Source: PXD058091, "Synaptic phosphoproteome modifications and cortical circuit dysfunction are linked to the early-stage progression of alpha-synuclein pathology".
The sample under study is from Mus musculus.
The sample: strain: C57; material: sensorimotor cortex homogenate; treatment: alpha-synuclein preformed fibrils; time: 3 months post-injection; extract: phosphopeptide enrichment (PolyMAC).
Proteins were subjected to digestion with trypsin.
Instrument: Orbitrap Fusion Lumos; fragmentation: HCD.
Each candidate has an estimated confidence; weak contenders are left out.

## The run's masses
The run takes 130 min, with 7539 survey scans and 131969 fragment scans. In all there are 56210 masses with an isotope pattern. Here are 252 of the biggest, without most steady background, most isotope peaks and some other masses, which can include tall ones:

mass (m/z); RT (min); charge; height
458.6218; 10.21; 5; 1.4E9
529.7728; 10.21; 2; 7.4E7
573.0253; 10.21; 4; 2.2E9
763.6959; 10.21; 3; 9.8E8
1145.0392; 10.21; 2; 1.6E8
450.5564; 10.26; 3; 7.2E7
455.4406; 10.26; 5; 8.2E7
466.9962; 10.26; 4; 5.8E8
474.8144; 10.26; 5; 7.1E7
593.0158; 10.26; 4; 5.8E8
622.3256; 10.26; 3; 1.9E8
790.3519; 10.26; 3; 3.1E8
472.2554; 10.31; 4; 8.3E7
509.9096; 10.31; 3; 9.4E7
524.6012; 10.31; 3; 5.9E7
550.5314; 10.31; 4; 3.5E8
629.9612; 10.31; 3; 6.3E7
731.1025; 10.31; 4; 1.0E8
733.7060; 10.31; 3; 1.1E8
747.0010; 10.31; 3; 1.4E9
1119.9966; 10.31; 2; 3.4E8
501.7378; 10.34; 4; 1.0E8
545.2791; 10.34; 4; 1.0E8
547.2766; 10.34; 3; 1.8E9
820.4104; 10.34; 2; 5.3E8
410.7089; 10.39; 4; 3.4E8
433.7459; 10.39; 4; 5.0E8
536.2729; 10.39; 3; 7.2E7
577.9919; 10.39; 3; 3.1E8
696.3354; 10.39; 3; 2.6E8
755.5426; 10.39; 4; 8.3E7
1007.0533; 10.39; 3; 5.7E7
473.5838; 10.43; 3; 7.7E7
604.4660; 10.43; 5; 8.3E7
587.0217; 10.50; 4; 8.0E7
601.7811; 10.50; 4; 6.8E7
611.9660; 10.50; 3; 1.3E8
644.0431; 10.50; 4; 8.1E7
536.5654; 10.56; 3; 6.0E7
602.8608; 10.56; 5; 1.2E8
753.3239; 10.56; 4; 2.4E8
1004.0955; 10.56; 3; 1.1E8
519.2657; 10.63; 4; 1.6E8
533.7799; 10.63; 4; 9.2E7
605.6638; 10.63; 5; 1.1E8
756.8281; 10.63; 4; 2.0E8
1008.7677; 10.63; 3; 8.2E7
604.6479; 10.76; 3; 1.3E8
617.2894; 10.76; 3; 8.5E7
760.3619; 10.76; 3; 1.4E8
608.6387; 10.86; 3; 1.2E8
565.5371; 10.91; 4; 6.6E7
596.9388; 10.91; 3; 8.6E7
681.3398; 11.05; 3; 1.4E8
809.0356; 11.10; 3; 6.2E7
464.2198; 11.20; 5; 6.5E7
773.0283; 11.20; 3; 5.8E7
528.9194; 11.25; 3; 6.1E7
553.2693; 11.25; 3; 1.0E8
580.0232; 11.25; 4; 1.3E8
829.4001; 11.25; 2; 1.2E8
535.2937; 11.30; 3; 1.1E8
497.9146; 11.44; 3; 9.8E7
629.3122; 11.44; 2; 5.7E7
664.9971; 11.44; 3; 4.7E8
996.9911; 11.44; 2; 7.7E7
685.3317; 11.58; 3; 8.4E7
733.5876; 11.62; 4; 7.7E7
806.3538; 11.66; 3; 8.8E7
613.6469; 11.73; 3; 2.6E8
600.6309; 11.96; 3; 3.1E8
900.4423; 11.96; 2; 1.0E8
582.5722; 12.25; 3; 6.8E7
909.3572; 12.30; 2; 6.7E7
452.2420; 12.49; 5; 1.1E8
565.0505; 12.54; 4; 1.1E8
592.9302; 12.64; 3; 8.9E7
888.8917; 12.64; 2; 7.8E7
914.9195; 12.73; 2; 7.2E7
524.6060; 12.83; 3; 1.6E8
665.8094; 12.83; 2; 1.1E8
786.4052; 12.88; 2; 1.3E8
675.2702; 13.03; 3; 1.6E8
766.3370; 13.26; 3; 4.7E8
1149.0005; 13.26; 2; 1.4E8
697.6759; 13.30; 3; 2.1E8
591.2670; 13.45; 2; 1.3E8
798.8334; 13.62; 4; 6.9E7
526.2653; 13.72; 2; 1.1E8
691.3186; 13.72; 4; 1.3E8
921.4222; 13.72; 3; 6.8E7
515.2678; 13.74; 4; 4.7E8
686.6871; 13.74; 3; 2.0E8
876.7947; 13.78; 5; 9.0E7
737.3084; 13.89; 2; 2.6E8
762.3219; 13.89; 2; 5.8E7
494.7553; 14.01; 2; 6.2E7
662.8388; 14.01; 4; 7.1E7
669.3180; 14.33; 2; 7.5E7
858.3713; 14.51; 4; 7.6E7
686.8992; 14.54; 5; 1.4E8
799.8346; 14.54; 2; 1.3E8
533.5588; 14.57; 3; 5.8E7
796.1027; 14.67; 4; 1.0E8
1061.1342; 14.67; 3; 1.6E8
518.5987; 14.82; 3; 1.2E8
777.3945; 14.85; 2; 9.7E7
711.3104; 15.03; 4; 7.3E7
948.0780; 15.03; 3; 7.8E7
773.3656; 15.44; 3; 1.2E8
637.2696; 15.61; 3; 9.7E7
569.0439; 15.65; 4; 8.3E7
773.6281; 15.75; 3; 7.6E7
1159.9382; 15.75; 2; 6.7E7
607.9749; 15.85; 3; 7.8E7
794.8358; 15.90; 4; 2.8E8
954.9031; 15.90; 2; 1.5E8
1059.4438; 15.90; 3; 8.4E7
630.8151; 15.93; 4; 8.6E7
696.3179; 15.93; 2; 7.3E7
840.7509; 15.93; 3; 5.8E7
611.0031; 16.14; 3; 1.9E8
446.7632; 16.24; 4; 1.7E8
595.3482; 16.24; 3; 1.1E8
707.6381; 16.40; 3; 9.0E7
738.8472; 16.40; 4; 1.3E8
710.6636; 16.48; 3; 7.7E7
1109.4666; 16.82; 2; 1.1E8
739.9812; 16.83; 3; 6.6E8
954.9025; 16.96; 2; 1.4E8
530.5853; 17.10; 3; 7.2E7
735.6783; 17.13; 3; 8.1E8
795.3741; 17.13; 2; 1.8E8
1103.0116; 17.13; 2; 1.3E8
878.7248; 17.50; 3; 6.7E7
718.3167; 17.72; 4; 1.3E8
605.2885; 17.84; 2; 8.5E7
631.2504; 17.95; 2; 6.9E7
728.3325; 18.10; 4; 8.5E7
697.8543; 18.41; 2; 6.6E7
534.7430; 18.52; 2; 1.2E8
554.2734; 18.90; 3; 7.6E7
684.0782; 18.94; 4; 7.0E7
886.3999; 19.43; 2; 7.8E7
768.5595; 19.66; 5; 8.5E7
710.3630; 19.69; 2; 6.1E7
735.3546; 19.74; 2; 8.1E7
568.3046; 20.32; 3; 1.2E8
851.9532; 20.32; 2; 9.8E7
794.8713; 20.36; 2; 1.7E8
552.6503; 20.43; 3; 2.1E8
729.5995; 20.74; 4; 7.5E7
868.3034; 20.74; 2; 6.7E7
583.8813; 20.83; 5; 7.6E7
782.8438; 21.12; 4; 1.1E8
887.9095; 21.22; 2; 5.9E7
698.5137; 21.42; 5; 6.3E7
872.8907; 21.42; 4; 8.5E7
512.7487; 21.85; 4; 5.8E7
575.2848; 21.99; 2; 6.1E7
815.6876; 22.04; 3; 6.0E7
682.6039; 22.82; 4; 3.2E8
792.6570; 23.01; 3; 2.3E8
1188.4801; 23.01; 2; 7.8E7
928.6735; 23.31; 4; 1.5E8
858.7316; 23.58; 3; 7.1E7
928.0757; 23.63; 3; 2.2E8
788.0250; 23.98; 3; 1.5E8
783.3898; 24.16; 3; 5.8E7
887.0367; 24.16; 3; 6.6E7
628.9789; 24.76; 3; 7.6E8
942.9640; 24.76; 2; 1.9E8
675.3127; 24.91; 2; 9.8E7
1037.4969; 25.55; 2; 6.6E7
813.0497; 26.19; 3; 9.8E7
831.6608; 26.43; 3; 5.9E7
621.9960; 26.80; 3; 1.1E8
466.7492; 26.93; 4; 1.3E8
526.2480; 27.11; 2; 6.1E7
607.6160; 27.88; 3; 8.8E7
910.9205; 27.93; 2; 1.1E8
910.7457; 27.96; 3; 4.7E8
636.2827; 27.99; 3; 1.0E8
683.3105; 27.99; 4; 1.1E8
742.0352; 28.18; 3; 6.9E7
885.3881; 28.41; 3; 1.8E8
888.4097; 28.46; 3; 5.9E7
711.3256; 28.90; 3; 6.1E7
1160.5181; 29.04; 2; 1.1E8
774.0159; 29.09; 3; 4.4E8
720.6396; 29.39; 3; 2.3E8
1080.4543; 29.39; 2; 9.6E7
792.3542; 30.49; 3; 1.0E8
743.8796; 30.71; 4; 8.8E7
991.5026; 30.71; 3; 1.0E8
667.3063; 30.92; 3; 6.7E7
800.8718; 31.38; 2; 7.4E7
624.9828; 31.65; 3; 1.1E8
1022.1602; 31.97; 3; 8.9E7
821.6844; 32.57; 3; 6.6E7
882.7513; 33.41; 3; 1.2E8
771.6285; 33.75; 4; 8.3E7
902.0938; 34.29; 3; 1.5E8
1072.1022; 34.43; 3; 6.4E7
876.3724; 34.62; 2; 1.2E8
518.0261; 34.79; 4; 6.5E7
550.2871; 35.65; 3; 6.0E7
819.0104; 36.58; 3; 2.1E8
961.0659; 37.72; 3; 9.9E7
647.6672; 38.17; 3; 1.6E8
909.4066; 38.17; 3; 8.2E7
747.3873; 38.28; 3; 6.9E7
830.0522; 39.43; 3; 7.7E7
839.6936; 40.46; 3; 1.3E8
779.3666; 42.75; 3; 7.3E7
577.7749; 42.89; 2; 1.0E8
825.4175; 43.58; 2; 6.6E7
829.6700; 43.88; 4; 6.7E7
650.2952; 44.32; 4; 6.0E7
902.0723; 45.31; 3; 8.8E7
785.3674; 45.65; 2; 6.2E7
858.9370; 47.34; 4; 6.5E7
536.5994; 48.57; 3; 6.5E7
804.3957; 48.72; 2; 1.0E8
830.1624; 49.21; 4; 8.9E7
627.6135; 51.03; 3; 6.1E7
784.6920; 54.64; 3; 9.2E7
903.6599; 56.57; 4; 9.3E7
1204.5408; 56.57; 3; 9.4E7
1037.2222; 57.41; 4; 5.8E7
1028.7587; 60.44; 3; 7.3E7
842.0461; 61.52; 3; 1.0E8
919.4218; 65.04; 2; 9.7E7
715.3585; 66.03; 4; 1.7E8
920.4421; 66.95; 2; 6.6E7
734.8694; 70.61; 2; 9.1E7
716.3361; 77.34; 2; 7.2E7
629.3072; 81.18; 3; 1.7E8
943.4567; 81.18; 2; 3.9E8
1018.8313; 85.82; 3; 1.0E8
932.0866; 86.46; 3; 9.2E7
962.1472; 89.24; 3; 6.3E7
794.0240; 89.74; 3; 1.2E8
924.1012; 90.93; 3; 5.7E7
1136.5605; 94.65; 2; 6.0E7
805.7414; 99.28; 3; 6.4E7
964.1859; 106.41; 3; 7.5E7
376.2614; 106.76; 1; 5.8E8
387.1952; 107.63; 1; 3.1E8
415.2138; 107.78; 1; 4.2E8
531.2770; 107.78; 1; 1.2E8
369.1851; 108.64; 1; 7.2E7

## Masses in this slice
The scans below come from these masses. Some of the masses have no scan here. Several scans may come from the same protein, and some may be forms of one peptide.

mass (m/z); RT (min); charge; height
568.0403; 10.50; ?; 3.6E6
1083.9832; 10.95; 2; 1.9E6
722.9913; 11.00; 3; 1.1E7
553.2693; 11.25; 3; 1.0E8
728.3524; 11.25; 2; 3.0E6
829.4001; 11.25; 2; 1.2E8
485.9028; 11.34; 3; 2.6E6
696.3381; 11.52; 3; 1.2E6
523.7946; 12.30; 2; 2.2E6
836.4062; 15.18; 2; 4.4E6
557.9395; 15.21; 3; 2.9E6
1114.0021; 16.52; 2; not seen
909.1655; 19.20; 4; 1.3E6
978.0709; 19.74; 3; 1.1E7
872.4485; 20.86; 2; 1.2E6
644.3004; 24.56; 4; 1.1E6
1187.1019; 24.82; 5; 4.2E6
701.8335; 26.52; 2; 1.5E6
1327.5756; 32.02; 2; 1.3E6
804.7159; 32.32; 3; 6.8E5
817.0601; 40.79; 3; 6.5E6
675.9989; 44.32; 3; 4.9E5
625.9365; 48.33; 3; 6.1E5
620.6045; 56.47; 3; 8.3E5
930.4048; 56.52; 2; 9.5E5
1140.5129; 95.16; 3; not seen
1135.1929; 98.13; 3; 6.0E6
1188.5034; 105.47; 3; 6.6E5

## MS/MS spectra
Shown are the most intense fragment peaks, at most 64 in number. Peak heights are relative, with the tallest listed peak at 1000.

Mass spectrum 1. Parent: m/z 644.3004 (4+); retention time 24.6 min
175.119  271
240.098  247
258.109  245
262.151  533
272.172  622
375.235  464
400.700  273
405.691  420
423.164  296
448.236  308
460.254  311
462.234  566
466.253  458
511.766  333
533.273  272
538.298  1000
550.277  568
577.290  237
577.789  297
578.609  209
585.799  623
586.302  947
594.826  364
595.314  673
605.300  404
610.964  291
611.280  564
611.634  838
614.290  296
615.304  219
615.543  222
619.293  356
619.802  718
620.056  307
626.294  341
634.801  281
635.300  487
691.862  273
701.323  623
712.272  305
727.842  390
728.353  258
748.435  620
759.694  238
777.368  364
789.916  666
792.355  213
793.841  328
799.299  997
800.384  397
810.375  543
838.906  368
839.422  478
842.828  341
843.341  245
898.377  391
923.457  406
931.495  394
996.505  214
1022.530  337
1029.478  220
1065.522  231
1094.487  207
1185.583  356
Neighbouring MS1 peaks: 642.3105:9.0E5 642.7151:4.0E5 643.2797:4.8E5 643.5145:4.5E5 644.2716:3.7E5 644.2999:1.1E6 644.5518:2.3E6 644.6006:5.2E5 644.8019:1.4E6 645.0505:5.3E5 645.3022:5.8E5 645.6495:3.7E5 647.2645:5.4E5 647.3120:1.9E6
Peaks accounted for: y1+ +R 175.119; y2+ +P 272.172; y6+ 712.272; y7+ +S 799.299; y8+ +V 898.377; y10+ +PV 1094.487; y21+++ 792.355; b8+ 810.375; b8++ 405.691; b9+ +I 923.457; b9++ 462.234; b10+ +V 1022.530; b10++ 511.766; b11+ +Y 1185.583; b15++ 838.906; y6-H3PO4+ 614.290; y7-H3PO4+ 701.323; y8-H3PO4+ 800.384; y8-H3PO4++ 400.700; y10-H3PO4+ 996.505; y13-H3PO4++ 727.842; y14-H3PO4++ 777.368; b13-H3PO4++ 691.862; b15-H3PO4++ 789.916; p-H3PO4++++ 619.802; GAE-H2O internal 240.098; GAE internal 258.109; p-H3PO4++++ 13C 620.056
Candidate: AKTDHGAEIVYKS(ph)PVVSGDTS(ph)PR 85%; alternatively AKTDHGAEIVYKS(ph)PVVSGDT(ph)SPR 10%
Protein: Microtubule-associated protein tau (Mapt, P10637)

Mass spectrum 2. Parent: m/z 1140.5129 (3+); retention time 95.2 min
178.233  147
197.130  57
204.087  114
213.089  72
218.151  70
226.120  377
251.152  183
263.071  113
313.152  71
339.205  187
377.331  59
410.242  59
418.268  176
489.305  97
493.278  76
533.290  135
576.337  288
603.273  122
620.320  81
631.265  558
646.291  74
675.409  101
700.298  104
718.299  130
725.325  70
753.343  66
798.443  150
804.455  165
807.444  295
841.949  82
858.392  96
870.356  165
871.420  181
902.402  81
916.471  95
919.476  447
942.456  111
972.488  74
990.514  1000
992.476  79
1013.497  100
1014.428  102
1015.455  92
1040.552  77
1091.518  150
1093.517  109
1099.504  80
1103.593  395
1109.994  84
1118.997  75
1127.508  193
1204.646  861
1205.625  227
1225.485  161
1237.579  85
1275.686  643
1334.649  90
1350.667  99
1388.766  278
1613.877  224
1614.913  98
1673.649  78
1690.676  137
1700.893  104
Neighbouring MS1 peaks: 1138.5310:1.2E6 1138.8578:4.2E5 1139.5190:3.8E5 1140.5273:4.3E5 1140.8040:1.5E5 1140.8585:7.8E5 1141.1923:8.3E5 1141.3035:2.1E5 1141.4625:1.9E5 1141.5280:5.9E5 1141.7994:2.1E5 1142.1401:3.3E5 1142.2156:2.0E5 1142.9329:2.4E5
Peaks accounted for: y2+ +AK 218.151; y4+ +SL 418.268; y5+ +A 489.305; y6+ +S 576.337; y7+ +V 675.409; y8+ +E 804.455; y9+ +D 919.476; y10+ +A 990.514; y11+ +L 1103.593; y12+ +T 1204.646; y13+ +A 1275.686; y14+ +L 1388.766; y16+ +PQ 1613.877; y16++ 807.444; b2+ +HL 251.152; b5+ +S(ph)NV 631.265; b6+ +S 718.299; y16-H2O++ 798.443; y17-H3PO4++ 841.949; b5-H3PO4+ 533.290; b6-H3PO4+ 620.320; b21-H3PO4++ 1109.994; PQ internal 226.120; DM(ox) internal 263.071; PQL internal 339.205; PQLA internal 410.242
Candidate: HLS(ph)NVSSTGSIDM(ox)VDS(ph)PQLATLADEVSASLAK 30%; alternatively HLS(ph)NVSS(ph)TGSIDM(ox)VDSPQLATLADEVSASLAK 25%; alternatively HLS(ph)NVSSTGS(ph)IDM(ox)VDSPQLATLADEVSASLAK 20%; alternatively HLS(ph)NVSST(ph)GSIDM(ox)VDSPQLATLADEVSASLAK 10%
Protein: Microtubule-associated protein tau (Mapt, P10637)

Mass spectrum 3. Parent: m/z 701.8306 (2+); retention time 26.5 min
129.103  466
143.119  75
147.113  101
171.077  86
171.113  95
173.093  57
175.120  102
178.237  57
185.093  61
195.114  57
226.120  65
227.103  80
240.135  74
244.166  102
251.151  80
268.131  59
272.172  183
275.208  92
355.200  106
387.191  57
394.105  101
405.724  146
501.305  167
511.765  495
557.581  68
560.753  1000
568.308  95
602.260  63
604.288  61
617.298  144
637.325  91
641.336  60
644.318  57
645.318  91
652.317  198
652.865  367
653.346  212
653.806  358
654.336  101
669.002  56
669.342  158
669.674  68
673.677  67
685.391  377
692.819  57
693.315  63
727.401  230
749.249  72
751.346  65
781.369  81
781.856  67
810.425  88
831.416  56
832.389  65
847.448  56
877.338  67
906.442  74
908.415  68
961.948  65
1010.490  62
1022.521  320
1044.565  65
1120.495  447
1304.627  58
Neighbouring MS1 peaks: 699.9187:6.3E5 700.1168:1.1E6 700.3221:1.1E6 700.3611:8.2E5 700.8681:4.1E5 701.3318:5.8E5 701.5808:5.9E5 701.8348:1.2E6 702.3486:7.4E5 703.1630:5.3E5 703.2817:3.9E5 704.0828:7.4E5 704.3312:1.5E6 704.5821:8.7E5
Peaks accounted for: none
Candidate: unassigned

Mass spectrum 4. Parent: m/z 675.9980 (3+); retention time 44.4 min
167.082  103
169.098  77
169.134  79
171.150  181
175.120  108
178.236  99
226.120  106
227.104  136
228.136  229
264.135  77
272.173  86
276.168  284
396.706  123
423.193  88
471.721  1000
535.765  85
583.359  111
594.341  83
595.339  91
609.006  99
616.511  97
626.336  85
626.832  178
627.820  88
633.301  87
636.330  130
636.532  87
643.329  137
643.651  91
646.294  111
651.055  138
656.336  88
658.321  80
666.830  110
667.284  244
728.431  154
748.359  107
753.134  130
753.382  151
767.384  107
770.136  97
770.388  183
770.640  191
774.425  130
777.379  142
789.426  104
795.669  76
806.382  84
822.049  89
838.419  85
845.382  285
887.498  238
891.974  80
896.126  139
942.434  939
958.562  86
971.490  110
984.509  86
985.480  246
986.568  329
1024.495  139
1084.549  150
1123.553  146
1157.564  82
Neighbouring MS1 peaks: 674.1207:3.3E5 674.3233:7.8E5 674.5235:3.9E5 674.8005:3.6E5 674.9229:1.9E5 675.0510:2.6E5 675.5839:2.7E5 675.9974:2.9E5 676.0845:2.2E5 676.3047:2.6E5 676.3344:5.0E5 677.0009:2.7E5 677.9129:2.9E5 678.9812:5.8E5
Peaks accounted for: y1+ +R 175.120; y2+ +T 276.168; y5+ +NQD 633.301; y7+ +PD 845.382; y7++ 423.193; y8+ +P 942.434; y8++ 471.721; b8+ 985.480; b9+ +V 1084.549; b7-H3PO4+ 774.425; b8-H3PO4+ 887.498; b9-H3PO4+ 986.568
Candidate: KYLTAS(ph)QLVPPDNQDTR 60%; alternatively KYLT(ph)ASQLVPPDNQDTR 25%
Protein: Phosphatidylinositol 4-kinase alpha (Pi4ka, E9Q3L2)

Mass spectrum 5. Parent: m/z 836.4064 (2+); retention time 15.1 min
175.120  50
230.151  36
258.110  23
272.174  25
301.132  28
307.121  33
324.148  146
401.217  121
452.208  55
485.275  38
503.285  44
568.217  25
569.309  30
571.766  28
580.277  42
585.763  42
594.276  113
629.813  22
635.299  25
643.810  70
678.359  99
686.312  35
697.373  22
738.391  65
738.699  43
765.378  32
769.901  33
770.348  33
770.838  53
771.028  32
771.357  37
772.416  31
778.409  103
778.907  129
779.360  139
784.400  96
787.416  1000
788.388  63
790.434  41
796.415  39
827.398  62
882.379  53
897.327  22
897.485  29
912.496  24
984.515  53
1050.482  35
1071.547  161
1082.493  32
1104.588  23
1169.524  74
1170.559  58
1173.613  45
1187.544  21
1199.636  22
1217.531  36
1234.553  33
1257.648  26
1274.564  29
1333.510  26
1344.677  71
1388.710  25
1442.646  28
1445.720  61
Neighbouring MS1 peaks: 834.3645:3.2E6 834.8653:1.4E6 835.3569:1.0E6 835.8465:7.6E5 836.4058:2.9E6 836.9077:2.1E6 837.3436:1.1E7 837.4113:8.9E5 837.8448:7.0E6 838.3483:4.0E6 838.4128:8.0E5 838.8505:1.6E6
Peaks accounted for: y1+ +R 175.120; y3+ +PE 401.217; y4+ +S(ph) 568.217; y7+ +SQV 882.379; y9+ +SI 1082.493; y10+ +S 1169.524; b2+ +KT 230.151; b5+ +SSV 503.285; b8+ +SSI 790.434; b11+ +SQV 1104.588; y5-H3PO4+ 569.309; y6-H3PO4+ 697.373; y7-H3PO4+ 784.400; y8-H3PO4+ 897.485; y9-H3PO4+ 984.515; y10-H3PO4+ 1071.547; y12-H3PO4+ 1257.648; y13-H3PO4+ 1344.677; y14-H3PO4+ 1445.720; b5-H2O+ 485.275; b12-H3PO4+ 1173.613; p-H3PO4++ 787.416; p-H2O++ 827.398
Candidate: KTSSVSSISQVS(ph)PER 99%
Protein: Phosphatidylinositol 4-kinase alpha (Pi4ka, E9Q3L2)

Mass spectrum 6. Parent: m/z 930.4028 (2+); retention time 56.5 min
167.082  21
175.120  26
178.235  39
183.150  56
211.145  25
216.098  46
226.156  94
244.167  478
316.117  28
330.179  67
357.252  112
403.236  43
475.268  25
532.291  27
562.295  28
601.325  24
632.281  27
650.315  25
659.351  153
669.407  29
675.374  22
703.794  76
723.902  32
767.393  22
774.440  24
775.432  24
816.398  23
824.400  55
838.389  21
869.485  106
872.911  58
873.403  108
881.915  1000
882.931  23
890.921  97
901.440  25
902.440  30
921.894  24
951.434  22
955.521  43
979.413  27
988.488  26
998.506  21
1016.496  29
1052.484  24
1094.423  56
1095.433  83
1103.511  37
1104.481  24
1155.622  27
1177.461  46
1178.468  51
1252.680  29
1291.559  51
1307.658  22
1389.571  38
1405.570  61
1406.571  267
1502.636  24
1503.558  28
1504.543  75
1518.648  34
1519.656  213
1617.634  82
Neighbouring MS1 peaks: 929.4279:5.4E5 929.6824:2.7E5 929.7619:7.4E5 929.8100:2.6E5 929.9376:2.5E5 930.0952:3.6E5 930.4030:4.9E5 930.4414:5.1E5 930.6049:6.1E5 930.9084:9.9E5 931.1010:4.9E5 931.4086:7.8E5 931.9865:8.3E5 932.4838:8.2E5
Peaks accounted for: y2+ +PK 244.167; y3+ +L 357.252; b3+ +DAE 316.117; b8+ 979.413; b9+ +D 1094.423; b12+ +T(ph)LD 1503.558; y2-H2O+ 226.156; b10-H3PO4+ 1177.461; b12-H3PO4+ 1405.570; b13-H3PO4+ 1518.648; p-NH3++ 921.894; b10-H3PO4+ 13C 1178.468
Candidate: DAEMDRNFDT(ph)LDLPK 90%
Protein: Splicing regulator ARVCF (Arvcf, P98203)

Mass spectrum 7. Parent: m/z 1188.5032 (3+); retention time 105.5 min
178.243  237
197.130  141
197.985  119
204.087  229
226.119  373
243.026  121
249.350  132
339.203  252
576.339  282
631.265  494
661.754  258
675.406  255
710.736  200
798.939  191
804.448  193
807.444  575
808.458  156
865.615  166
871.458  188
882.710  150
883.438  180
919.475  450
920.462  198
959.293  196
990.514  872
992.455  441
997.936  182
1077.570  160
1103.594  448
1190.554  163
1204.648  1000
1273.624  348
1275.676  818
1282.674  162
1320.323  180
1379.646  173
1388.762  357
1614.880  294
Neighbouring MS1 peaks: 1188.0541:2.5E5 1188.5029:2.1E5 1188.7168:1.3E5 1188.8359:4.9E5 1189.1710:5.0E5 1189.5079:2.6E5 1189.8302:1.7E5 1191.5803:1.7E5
Peaks accounted for: y6+ 576.339; y7+ +V 675.406; y8+ +E 804.448; y9+ +D 919.475; y10+ +A 990.514; y11+ +L 1103.594; y12+ +T 1204.648; y13+ +A 1275.676; y14+ +L 1388.762; y16++ +PQ 807.444; b5+ 631.265; y16-NH3++ 798.939; b12-H3PO4++ 710.736; PQ internal 226.119; PQL internal 339.203
Candidate: HLS(ph)NVS(ph)S(ph)TGS(ph)IDMVDSPQLATLADEVSASLAK 25%; alternatively HLS(ph)NVSS(ph)T(ph)GS(ph)IDMVDSPQLATLADEVSASLAK 15%; alternatively HLS(ph)NVS(ph)ST(ph)GS(ph)IDMVDSPQLATLADEVSASLAK 10%; alternatively HLS(ph)NVS(ph)S(ph)T(ph)GSIDMVDSPQLATLADEVSASLAK 10%
Protein: Microtubule-associated protein tau (Mapt, P10637), if the peptide is right

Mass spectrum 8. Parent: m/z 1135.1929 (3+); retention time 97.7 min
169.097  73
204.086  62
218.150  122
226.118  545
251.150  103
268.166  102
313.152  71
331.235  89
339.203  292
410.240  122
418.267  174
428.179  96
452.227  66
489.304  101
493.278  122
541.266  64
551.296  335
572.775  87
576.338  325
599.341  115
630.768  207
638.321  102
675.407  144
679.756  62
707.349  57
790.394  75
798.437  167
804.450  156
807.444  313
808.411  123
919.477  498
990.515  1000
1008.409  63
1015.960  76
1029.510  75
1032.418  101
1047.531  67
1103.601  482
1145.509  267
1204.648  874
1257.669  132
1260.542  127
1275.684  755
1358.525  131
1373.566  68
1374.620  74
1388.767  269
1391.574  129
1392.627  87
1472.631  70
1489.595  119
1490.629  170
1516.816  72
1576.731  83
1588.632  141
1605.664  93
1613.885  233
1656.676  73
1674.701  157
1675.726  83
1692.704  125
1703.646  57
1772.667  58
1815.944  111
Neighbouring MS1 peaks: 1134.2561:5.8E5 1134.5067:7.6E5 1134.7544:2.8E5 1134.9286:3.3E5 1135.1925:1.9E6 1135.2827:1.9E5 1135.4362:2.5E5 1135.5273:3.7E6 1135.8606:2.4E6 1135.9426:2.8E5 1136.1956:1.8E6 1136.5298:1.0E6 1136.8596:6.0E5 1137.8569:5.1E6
Peaks accounted for: y2+ +AK 218.150; y3+ +L 331.235; y4+ +S 418.267; y5+ +A 489.304; y6+ +S 576.338; y7+ +V 675.407; y8+ +E 804.450; y9+ +D 919.477; y10+ +A 990.515; y11+ +L 1103.601; y12+ +T 1204.648; y13+ +A 1275.684; y14+ +L 1388.767; y15+ +Q 1516.816; y16+ +P 1613.885; y16++ 807.444; y18+ +DS 1815.944; b2+ +HL 251.150; b4+ +SN 452.227; b5+ +V 551.296; b12++ 679.756; b14+ +MV 1588.632; b15+ +D 1703.646; b18++ +SPQ 1008.409; y13-H2O+ 1257.669; y16-H2O++ 798.437; y26-H2O++ 1374.620; b7-H3PO4+ 707.349; b10-H3PO4+ 1032.418; b11-H3PO4+ 1145.509; b12-H3PO4+ 1260.542; b12-H3PO4++ 630.768; b13-H3PO4+ 1391.574; b14-H3PO4+ 1490.629; b15-H3PO4+ 1605.664; b16-H3PO4+ 1692.704; b16-H2O+ 1772.667; b19-H3PO4++ 1015.960; PQ internal 226.118; SPQ internal 313.152; PQL internal 339.203; PQLA internal 410.240; DSPQ internal 428.179
Candidate: HLSNVSS(ph)TGS(ph)IDMVDSPQLATLADEVSASLAK 55%; alternatively HLSNVSST(ph)GS(ph)IDMVDSPQLATLADEVSASLAK 20%; alternatively HLSNVS(ph)STGS(ph)IDMVDSPQLATLADEVSASLAK 10%; alternatively HLSNVSS(ph)T(ph)GSIDMVDSPQLATLADEVSASLAK 10%
Protein: Microtubule-associated protein tau (Mapt, P10637)

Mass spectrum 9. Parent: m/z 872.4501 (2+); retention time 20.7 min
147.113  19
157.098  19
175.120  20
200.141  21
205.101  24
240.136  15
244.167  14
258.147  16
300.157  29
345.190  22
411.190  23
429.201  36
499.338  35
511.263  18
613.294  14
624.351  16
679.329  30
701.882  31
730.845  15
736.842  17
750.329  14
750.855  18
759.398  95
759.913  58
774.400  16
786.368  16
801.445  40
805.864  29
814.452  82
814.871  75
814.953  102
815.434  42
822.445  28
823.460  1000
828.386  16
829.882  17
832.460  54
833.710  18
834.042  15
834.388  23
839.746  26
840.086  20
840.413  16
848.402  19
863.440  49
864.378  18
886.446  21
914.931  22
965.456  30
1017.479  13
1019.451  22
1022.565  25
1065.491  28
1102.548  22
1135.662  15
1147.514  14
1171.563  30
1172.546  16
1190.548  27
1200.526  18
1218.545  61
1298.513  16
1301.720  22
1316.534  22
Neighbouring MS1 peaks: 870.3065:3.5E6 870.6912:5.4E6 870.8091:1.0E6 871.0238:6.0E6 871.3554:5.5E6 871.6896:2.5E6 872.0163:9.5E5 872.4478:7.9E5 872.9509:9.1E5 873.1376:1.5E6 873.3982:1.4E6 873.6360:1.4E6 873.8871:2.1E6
Peaks accounted for: y1+ +K 147.113; y2+ +P 244.167; y9+ 1022.565; y10+ +L 1135.662; b3+ +SRT 345.190; b9+ 1017.479; y12-H3PO4+ 1301.720; b5-H3PO4+ 511.263; b6-H3PO4+ 624.351; b8-H3PO4+ 822.445; b13-H3PO4++ 701.882; p-H3PO4++ 823.460; p-H2O++ 863.440
Candidate: SRTPS(ph)LPTPPTREPK 90%; alternatively S(ph)RTPSLPTPPTREPK 5%
Protein: Microtubule-associated protein tau (Mapt, P10637)

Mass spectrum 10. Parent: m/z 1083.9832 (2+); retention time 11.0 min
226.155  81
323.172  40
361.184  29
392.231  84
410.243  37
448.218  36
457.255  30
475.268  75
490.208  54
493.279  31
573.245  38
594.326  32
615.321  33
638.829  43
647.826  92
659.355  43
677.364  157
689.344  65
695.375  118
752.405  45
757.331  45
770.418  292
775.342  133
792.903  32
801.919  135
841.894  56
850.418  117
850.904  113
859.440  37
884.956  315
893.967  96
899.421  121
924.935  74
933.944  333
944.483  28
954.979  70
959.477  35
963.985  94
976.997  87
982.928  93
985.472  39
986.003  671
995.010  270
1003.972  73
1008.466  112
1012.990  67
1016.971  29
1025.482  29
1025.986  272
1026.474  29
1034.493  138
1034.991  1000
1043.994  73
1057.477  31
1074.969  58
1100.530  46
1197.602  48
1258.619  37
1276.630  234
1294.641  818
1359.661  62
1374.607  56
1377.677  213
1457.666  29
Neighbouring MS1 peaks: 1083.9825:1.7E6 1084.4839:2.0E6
Peaks accounted for: y3+ +GER 361.184; y4+ +S 448.218; y7+ +PPK 770.418; y11+ 1100.530; y12+ +P 1197.602; y13+ +P 1294.641; y13++ 647.826; y16++ +PKT(ph) 850.904; y18++ +PS(ph) 982.928; y7-H2O+ 752.405; y13-H2O+ 1276.630; y13-H2O++ 638.829; y14-H3PO4+ 1377.677; y14-H2O+ 1457.666; y14-H3PO4++ 689.344; y16-H3PO4++ 801.919; y16-H2O++ 841.894; y18-H3PO4++ 933.944; b6-H3PO4+ 594.326; b7-H3PO4+ 775.342; b10-H3PO4+ 1026.474; p-H3PO4++ 1034.991; p-H2O++ 1074.969; PK internal 226.155; PPKS internal 410.243; PS(ph)PK internal 490.208
Candidate: TTPS(ph)PKT(ph)PPGSGEPPKSGER 95%
Protein: Microtubule-associated protein tau (Mapt, P10637)

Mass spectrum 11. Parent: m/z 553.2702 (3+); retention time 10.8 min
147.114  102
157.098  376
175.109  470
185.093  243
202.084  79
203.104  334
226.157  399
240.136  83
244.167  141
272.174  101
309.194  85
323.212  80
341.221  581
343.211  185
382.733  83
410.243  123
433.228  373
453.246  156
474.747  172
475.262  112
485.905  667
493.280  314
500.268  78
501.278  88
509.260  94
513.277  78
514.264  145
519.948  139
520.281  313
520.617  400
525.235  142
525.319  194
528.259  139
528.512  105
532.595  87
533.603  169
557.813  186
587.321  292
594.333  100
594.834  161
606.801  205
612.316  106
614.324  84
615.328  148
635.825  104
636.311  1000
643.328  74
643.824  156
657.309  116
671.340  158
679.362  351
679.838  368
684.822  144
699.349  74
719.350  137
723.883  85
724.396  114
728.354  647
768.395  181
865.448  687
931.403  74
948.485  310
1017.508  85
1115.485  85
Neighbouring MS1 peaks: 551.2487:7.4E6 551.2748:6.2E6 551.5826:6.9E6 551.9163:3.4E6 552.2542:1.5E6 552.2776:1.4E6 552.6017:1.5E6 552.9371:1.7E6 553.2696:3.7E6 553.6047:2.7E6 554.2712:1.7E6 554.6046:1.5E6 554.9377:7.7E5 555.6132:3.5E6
Peaks accounted for: y1+ +K 147.114; y2+ +P 244.167; y3+ +P 341.221; y6+ +SGE 614.324; y7+ +G 671.340; y8+ +P 768.395; y9+ +P 865.448; y9++ 433.228; y12++ +PKT(ph) 636.311; y14++ +PS 728.354; y14+++ 485.905; b2+ +TT 203.104; y2-H2O+ 226.157; y3-H2O+ 323.212; y10-H3PO4+ 948.485; y10-H3PO4++ 474.747; y12-H3PO4++ 587.321; y14-H3PO4++ 679.362; y14-H2O++ 719.350; b2-H2O+ 185.093; b6-H2O+ 594.333; a2+ 175.109; GSG internal 202.084; PSPK internal 410.243; PPGSGE internal 525.235
Candidate: TTPSPKT(ph)PPGSGEPPK 99%
Protein: Microtubule-associated protein tau (Mapt, P10637)

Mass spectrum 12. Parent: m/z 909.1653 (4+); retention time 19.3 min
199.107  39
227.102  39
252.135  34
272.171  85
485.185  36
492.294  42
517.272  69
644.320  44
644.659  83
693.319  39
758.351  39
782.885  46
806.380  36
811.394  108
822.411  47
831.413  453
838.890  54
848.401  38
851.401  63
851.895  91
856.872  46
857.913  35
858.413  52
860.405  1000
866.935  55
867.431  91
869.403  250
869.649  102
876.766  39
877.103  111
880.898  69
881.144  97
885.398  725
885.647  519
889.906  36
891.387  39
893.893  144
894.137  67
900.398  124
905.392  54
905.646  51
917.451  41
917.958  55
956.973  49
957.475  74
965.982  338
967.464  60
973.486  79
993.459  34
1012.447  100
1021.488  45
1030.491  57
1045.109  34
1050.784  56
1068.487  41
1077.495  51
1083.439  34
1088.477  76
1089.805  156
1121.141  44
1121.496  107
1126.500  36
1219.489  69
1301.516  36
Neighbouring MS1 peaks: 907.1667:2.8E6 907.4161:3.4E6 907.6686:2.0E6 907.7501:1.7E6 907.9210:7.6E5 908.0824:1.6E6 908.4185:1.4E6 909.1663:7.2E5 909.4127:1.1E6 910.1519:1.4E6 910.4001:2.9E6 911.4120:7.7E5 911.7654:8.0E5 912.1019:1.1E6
Peaks accounted for: y9+ 973.486; y15++ 782.885; y16++ +P 831.413; y17++ +A 866.935; y18++ +T 917.451; y19++ +P 965.982; y19+++ 644.320; y20++ +E 1030.491; b4+ 492.294; b10+ 1219.489; y16-H2O++ 822.411; y17-H2O++ 857.913; y17-NH3++ 858.413; y19-H2O++ 956.973; y19-NH3++ 957.475; y20-H2O++ 1021.488; b10-H3PO4+ 1121.496; PEEE internal 485.185; y19+++ 13C 644.659; y17++ 13C 867.431; y18++ 13C 917.958
Candidate: LLQHPS(ph)TC(cam)SDPEEEPTAPPAGQHTPETQEGGKK 40%; alternatively LLQHPSTC(cam)S(ph)DPEEEPTAPPAGQHTPETQEGGKK 30%; alternatively LLQHPST(ph)C(cam)SDPEEEPTAPPAGQHTPETQEGGKK 15%
Protein: Tyrosine-protein kinase ABL2 (Abl2, Q4JIM5)

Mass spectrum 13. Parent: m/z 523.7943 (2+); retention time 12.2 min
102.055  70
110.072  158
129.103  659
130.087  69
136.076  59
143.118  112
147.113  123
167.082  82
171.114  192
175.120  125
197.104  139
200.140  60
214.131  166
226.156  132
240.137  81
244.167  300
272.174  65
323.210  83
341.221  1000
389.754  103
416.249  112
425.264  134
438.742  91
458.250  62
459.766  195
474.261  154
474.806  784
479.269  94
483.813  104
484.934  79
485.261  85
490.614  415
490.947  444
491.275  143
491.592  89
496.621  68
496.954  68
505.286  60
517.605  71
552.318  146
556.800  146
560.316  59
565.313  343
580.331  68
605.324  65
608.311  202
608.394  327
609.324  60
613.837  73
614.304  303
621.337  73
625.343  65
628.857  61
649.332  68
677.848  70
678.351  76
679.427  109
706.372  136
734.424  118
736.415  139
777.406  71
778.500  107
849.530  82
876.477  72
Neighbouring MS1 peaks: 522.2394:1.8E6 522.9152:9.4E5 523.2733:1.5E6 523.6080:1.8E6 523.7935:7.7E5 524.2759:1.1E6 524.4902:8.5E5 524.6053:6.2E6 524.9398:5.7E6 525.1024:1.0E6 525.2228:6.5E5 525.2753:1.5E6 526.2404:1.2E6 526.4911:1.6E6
Peaks accounted for: y1+ +K 147.113; y2+ +P 244.167; y3+ +P 341.221; y6+ +VRT(ph) 777.406; y7+ +V 876.477; y7++ 438.742; y8++ +A 474.261; b2+ +VA 171.114; b6+ 706.372; y1-H2O+ 129.103; y1-NH3+ 130.087; y2-H2O+ 226.156; y3-H2O+ 323.210; y6-H3PO4+ 679.427; y7-H3PO4+ 778.500; y7-H3PO4++ 389.754; y8-H3PO4+ 849.530; b6-H3PO4+ 608.394; a2+ 143.118; p-H3PO4++ 474.806
Candidate: VAVVRT(ph)PPK 99%
Protein: Microtubule-associated protein tau (Mapt, P10637)

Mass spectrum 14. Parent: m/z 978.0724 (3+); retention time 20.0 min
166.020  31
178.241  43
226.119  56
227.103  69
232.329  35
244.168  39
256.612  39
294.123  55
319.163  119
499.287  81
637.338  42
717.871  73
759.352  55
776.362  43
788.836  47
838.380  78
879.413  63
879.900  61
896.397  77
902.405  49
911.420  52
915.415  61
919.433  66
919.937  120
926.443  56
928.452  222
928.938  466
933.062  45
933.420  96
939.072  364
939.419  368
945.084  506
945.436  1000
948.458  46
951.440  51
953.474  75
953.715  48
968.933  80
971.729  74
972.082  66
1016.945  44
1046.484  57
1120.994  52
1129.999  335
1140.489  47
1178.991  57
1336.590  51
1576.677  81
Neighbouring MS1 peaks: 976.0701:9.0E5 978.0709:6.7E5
Peaks accounted for: none
Candidate: none found

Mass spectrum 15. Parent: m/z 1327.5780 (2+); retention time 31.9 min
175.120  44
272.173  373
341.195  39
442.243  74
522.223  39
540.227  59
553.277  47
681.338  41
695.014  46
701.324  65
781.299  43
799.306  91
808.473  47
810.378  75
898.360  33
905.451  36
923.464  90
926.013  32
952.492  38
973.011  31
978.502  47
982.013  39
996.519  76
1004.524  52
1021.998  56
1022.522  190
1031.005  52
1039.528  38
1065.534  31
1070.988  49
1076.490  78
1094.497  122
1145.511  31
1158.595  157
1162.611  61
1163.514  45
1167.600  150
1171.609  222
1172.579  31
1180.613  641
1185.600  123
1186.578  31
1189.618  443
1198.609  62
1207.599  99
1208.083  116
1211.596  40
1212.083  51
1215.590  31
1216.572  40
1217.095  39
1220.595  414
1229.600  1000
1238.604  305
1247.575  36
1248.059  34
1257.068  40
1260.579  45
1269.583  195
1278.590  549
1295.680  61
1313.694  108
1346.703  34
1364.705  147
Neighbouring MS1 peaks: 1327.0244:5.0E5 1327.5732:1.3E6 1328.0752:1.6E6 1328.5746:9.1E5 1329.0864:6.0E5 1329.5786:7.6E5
Peaks accounted for: none
Candidate: no confident match

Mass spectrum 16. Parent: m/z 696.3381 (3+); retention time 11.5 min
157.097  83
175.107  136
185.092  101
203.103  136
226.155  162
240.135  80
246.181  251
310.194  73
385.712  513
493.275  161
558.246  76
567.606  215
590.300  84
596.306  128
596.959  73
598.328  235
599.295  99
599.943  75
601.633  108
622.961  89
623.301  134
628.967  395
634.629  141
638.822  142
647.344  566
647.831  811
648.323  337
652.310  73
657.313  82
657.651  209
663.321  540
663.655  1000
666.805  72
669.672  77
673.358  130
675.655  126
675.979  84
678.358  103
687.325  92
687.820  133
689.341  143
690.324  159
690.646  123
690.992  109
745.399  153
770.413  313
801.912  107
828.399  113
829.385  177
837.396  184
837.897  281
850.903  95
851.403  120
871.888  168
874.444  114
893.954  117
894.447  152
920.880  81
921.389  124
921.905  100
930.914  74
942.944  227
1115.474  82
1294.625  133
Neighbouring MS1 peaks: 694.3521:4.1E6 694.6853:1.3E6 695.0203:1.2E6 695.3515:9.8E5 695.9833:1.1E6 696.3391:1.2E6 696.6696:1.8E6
Relative to scan 10, this peptide measures about 79.96 Da lighter. Recurring here: that scan's y7+, y13+, y13++ and y16++. Moved by the same mass, divided by the ion's charge: scan 10's y18++ to 942.944.
Peaks accounted for: y6+ 673.358; y7+ +P 770.413; y7++ 385.712; y12++ 599.295; y13+ +P 1294.625; y13++ 647.831; y16++ +PKT(ph) 850.903; y18++ +PS 942.944; y18+++ 628.967; b2+ +TT 203.103; y12-H2O++ 590.300; y13-H2O++ 638.822; y14-H3PO4++ 689.341; y16-H3PO4++ 801.912; y18-H3PO4++ 893.954; b2-H2O+ 185.092; a2+ 175.107; p-H2O+++ 690.324; p-NH3+++ 690.646; PPKSGE internal 596.306; y16++ 13C 851.403
Candidate: TTPSPKT(ph)PPGSGEPPKSGER 90%
Protein: Microtubule-associated protein tau (Mapt, P10637)

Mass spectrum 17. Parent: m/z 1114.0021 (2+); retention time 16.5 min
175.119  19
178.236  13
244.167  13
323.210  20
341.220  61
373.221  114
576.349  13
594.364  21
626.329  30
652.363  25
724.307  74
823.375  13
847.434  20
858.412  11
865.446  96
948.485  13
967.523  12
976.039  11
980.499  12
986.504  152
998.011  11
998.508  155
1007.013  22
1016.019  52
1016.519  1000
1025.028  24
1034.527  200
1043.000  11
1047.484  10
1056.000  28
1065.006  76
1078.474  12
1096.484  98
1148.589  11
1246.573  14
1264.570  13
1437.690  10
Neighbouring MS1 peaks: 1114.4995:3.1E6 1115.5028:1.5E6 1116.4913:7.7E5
Peaks accounted for: y2+ +PK 244.167; y3+ +P 341.220; y9+ 865.446; y3-H2O+ 323.210; y9-H2O+ 847.434; y10-H3PO4+ 948.485; y14-H3PO4+ 1437.690; b6-H3PO4+ 594.364; b8-H3PO4+ 858.412; b11-H3PO4+ 1264.570; p-H3PO4++ 1065.006
Candidate: IPAKTT(ph)PS(ph)PKT(ph)PPGSGEPPK 40%; alternatively IPAKT(ph)TPS(ph)PKT(ph)PPGSGEPPK 30%
Protein: Microtubule-associated protein tau (Mapt, P10637), if the peptide is right

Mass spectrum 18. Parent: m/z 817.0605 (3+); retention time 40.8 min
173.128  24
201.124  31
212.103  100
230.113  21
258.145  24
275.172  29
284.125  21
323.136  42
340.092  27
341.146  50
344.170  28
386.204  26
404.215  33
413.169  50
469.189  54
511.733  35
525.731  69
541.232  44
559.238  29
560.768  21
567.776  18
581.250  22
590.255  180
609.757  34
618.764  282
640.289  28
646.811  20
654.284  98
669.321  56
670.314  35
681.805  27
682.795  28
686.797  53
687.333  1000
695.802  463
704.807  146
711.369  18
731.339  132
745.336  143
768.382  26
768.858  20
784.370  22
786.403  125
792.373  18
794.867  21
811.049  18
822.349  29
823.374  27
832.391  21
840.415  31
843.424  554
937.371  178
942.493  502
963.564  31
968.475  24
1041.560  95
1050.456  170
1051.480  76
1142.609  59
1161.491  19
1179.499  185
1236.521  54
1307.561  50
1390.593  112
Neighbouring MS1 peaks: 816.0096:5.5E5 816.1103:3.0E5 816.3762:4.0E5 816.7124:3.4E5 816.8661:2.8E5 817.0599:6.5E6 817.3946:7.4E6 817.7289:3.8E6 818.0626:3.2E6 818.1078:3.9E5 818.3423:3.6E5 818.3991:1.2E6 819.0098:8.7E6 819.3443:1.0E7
Peaks accounted for: y2+ +QK 275.172; y3+ +E 404.215; y6+ +PGE 687.333; y6++ 344.170; y7+ +V 786.403; y8+ +G 843.424; y9+ +V 942.493; y10+ +V 1041.560; y11+ +T 1142.609; b3+ +AST(ph) 340.092; b7+ 822.349; b8+ +D 937.371; b8++ 469.189; b9+ +L 1050.456; b9++ 525.731; b10+ +E 1179.499; b10++ 590.255; b11+ +G 1236.521; b11++ 618.764; b12+ +A 1307.561; b12++ 654.284; b13++ +T 704.807; b16++ +VVG 832.391; y2-NH3+ 258.145; y3-H2O+ 386.204; y6-H2O+ 669.321; y6-NH3+ 670.314; b10-H2O+ 1161.491; b10-H2O++ 581.250; b11-H2O++ 609.757; b13-H2O+ 1390.593; b13-H2O++ 695.802; b14-H2O++ 745.336; b15-H2O++ 794.867; b16-H2O++ 823.374; p-H2O+++ 811.049; TV-CO internal 173.128; TV internal 201.124; GAT-H2O internal 212.103; GAT internal 230.113; PGE internal 284.125; PGEE internal 413.169; PGEEQ internal 541.232; PKEQDL internal 711.369
Candidate: AST(ph)PKEQDLEGATVVGVPGEEQK 55%; alternatively AS(ph)TPKEQDLEGATVVGVPGEEQK 40%
Protein: Microtubule-associated protein tau (Mapt, P10637)

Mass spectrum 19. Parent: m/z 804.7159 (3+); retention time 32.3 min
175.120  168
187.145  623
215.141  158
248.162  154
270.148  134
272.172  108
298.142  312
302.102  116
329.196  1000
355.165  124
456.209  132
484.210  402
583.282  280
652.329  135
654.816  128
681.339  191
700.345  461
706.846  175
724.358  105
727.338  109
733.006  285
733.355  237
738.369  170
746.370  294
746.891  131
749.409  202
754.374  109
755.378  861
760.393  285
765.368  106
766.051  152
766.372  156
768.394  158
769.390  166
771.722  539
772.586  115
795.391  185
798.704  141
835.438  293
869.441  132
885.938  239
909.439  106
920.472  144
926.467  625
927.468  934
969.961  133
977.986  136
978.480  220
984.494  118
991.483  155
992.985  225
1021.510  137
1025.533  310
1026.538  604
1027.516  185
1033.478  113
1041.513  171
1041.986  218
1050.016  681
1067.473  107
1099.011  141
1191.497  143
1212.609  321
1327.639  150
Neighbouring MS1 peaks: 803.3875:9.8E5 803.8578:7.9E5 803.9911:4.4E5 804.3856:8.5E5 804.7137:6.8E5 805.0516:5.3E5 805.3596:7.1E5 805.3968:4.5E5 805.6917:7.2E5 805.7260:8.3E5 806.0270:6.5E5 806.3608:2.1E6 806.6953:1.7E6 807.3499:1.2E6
Peaks accounted for: y1+ +R 175.120; y3+ +PG 329.196; y13++ 749.409; y15++ +GD 835.438; y20++ 1099.011; y20+++ 733.006; b2+ +TL 215.141; b19++ 1041.986; y17-H3PO4++ 920.472; y18-H3PO4++ 977.986; y19-H3PO4++ 1021.510; y20-H3PO4++ 1050.016; b5-H2O+ 456.209; b19-H3PO4++ 992.985; b20-H3PO4++ 1041.513; a2+ 187.145; p-H3PO4+++ 771.722; p-NH3+++ 798.704; y18-H3PO4++ 13C 978.480
Candidate: TLGSDS(ph)TGDTSEKELLRPDPGR as its M+1 isotope 55%; alternatively TLGSDST(ph)GDTSEKELLRPDPGR as its M+1 isotope 30%
Protein: Splicing regulator ARVCF (Arvcf, P98203)

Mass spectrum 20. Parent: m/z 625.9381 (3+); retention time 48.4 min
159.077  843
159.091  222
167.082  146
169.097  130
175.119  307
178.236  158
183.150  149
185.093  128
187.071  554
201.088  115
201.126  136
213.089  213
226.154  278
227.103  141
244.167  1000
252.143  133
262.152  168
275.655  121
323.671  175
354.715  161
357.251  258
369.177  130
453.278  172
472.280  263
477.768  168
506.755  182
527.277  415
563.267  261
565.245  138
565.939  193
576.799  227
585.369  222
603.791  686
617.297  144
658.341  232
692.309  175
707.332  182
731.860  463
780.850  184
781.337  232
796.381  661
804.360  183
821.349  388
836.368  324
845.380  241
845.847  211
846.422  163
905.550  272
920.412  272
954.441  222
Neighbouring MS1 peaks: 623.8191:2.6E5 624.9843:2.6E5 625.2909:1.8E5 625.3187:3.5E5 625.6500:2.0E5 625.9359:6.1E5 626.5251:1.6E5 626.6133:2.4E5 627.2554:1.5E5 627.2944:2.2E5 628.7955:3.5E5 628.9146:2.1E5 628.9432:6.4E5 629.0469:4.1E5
Peaks accounted for: y2+ +PK 244.167; y3+ +L 357.251; y4+ +D 472.280; y5+ +L 585.369; y11++ 707.332; y12++ +M(ox) 780.850; y13++ +E 845.380; b2+ +DA 187.071; y11-H3PO4++ 658.341; y12-H3PO4++ 731.860; y13-H3PO4++ 796.381; y13-H2O++ 836.368; a2+ 159.077; AE internal 201.088
Candidate: DAEM(ox)DRNFDT(ph)LDLPK 99%
Protein: Splicing regulator ARVCF (Arvcf, P98203)

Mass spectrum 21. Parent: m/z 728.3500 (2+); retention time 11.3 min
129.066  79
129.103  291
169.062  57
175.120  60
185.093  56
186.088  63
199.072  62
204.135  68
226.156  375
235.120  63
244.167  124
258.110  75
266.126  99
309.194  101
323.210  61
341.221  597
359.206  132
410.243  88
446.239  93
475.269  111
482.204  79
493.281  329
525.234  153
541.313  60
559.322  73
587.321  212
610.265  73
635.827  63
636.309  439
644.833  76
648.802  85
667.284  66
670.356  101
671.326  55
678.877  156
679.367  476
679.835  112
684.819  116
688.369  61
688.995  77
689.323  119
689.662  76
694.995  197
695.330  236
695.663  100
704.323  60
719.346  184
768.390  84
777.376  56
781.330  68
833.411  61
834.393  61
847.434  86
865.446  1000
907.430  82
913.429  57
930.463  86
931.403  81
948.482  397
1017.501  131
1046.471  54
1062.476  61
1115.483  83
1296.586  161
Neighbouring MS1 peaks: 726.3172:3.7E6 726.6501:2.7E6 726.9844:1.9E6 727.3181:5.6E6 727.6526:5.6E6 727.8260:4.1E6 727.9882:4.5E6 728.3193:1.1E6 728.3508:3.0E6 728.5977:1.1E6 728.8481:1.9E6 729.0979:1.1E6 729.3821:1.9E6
Against scan 11, this peptide measures about 202.10 Da lighter. The two peak together, so the shorter may have broken off the longer in the ion source. Recurring here: that scan's y2+, y3+, y8+, y9+ and y12++.
Peaks accounted for: y2+ +PK 244.167; y3+ +P 341.221; y8+ 768.390; y9+ +P 865.446; y10+ +T(ph) 1046.471; y12++ +PK 636.309; b2+ +PS 185.093; b4+ +PK 410.243; b11+ 1115.483; y1-H2O+ 129.103; y2-H2O+ 226.156; y3-H2O+ 323.210; y9-H2O+ 847.434; y10-H3PO4+ 948.482; y12-H3PO4++ 587.321; b5-H3PO4+ 493.281; b11-H3PO4+ 1017.501; p-H3PO4++ 679.367; p-H2O++ 719.346; PPGSGE internal 525.234
Candidate: PSPKT(ph)PPGSGEPPK 99%
Protein: Microtubule-associated protein tau (Mapt, P10637)

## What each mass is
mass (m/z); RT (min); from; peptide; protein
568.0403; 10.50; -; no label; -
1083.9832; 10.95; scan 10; TTPS(ph)PKT(ph)PPGSGEPPKSGER; Mapt
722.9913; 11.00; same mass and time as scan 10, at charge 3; TTPS(ph)PKT(ph)PPGSGEPPKSGER; Mapt
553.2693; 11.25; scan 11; TTPSPKT(ph)PPGSGEPPK; Mapt
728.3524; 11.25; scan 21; PSPKT(ph)PPGSGEPPK; Mapt
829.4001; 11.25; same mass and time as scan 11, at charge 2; TTPSPKT(ph)PPGSGEPPK; Mapt
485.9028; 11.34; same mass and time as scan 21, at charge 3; PSPKT(ph)PPGSGEPPK; Mapt
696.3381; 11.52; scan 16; TTPSPKT(ph)PPGSGEPPKSGER; Mapt
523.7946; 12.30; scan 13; VAVVRT(ph)PPK; Mapt
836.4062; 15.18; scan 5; KTSSVSSISQVS(ph)PER; Pi4ka
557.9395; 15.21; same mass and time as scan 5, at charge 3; KTSSVSSISQVS(ph)PER; Pi4ka
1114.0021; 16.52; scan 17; IPAKTT(ph)PS(ph)PKT(ph)PPGSGEPPK (only a guess); Mapt, if the peptide is right
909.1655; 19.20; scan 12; LLQHPS(ph)TC(cam)SDPEEEPTAPPAGQHTPETQEGGKK (site uncertain); Abl2
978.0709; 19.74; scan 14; no label; -
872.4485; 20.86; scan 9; SRTPS(ph)LPTPPTREPK (site uncertain); Mapt
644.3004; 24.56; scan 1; AKTDHGAEIVYKS(ph)PVVSGDTS(ph)PR (site uncertain); Mapt
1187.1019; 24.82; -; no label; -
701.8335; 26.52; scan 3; no label; -
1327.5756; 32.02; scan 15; no label; -
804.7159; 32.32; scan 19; TLGSDS(ph)TGDTSEKELLRPDPGR as its M+1 isotope (site uncertain); Arvcf
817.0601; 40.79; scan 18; AST(ph)PKEQDLEGATVVGVPGEEQK (site uncertain); Mapt
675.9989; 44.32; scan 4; KYLTAS(ph)QLVPPDNQDTR (site uncertain); Pi4ka
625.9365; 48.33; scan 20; DAEM(ox)DRNFDT(ph)LDLPK; Arvcf
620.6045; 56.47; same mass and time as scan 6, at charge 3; DAEMDRNFDT(ph)LDLPK; Arvcf
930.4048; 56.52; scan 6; DAEMDRNFDT(ph)LDLPK; Arvcf
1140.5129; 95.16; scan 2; HLS(ph)NVSSTGSIDM(ox)VDS(ph)PQLATLADEVSASLAK (site uncertain); Mapt
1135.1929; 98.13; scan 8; HLSNVSS(ph)TGS(ph)IDMVDSPQLATLADEVSASLAK (site uncertain); Mapt
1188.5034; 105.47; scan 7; HLS(ph)NVS(ph)S(ph)TGS(ph)IDMVDSPQLATLADEVSASLAK (only a guess); Mapt, if the peptide is right

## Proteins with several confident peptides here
- Scans 1, 2, 8, 9, 10, 11, 13, 16, 18 and 21: 8 peptides of Microtubule-associated protein tau (Mapt, P10637). These scans cover residues 287-309, 467-486, 502-516, 518-526 and 676-730 of its 733 residues. Scans 7 and 17 may belong here too.
- Scans 4 and 5: 2 peptides of Phosphatidylinositol 4-kinase alpha (Pi4ka, E9Q3L2). These scans cover residues 257-271 and 1422-1438 of its 2105 residues.
- Scans 6, 19 and 20: 2 peptides of Splicing regulator ARVCF (Arvcf, P98203). These scans cover residues 634-648 and 911-932 of its 962 residues.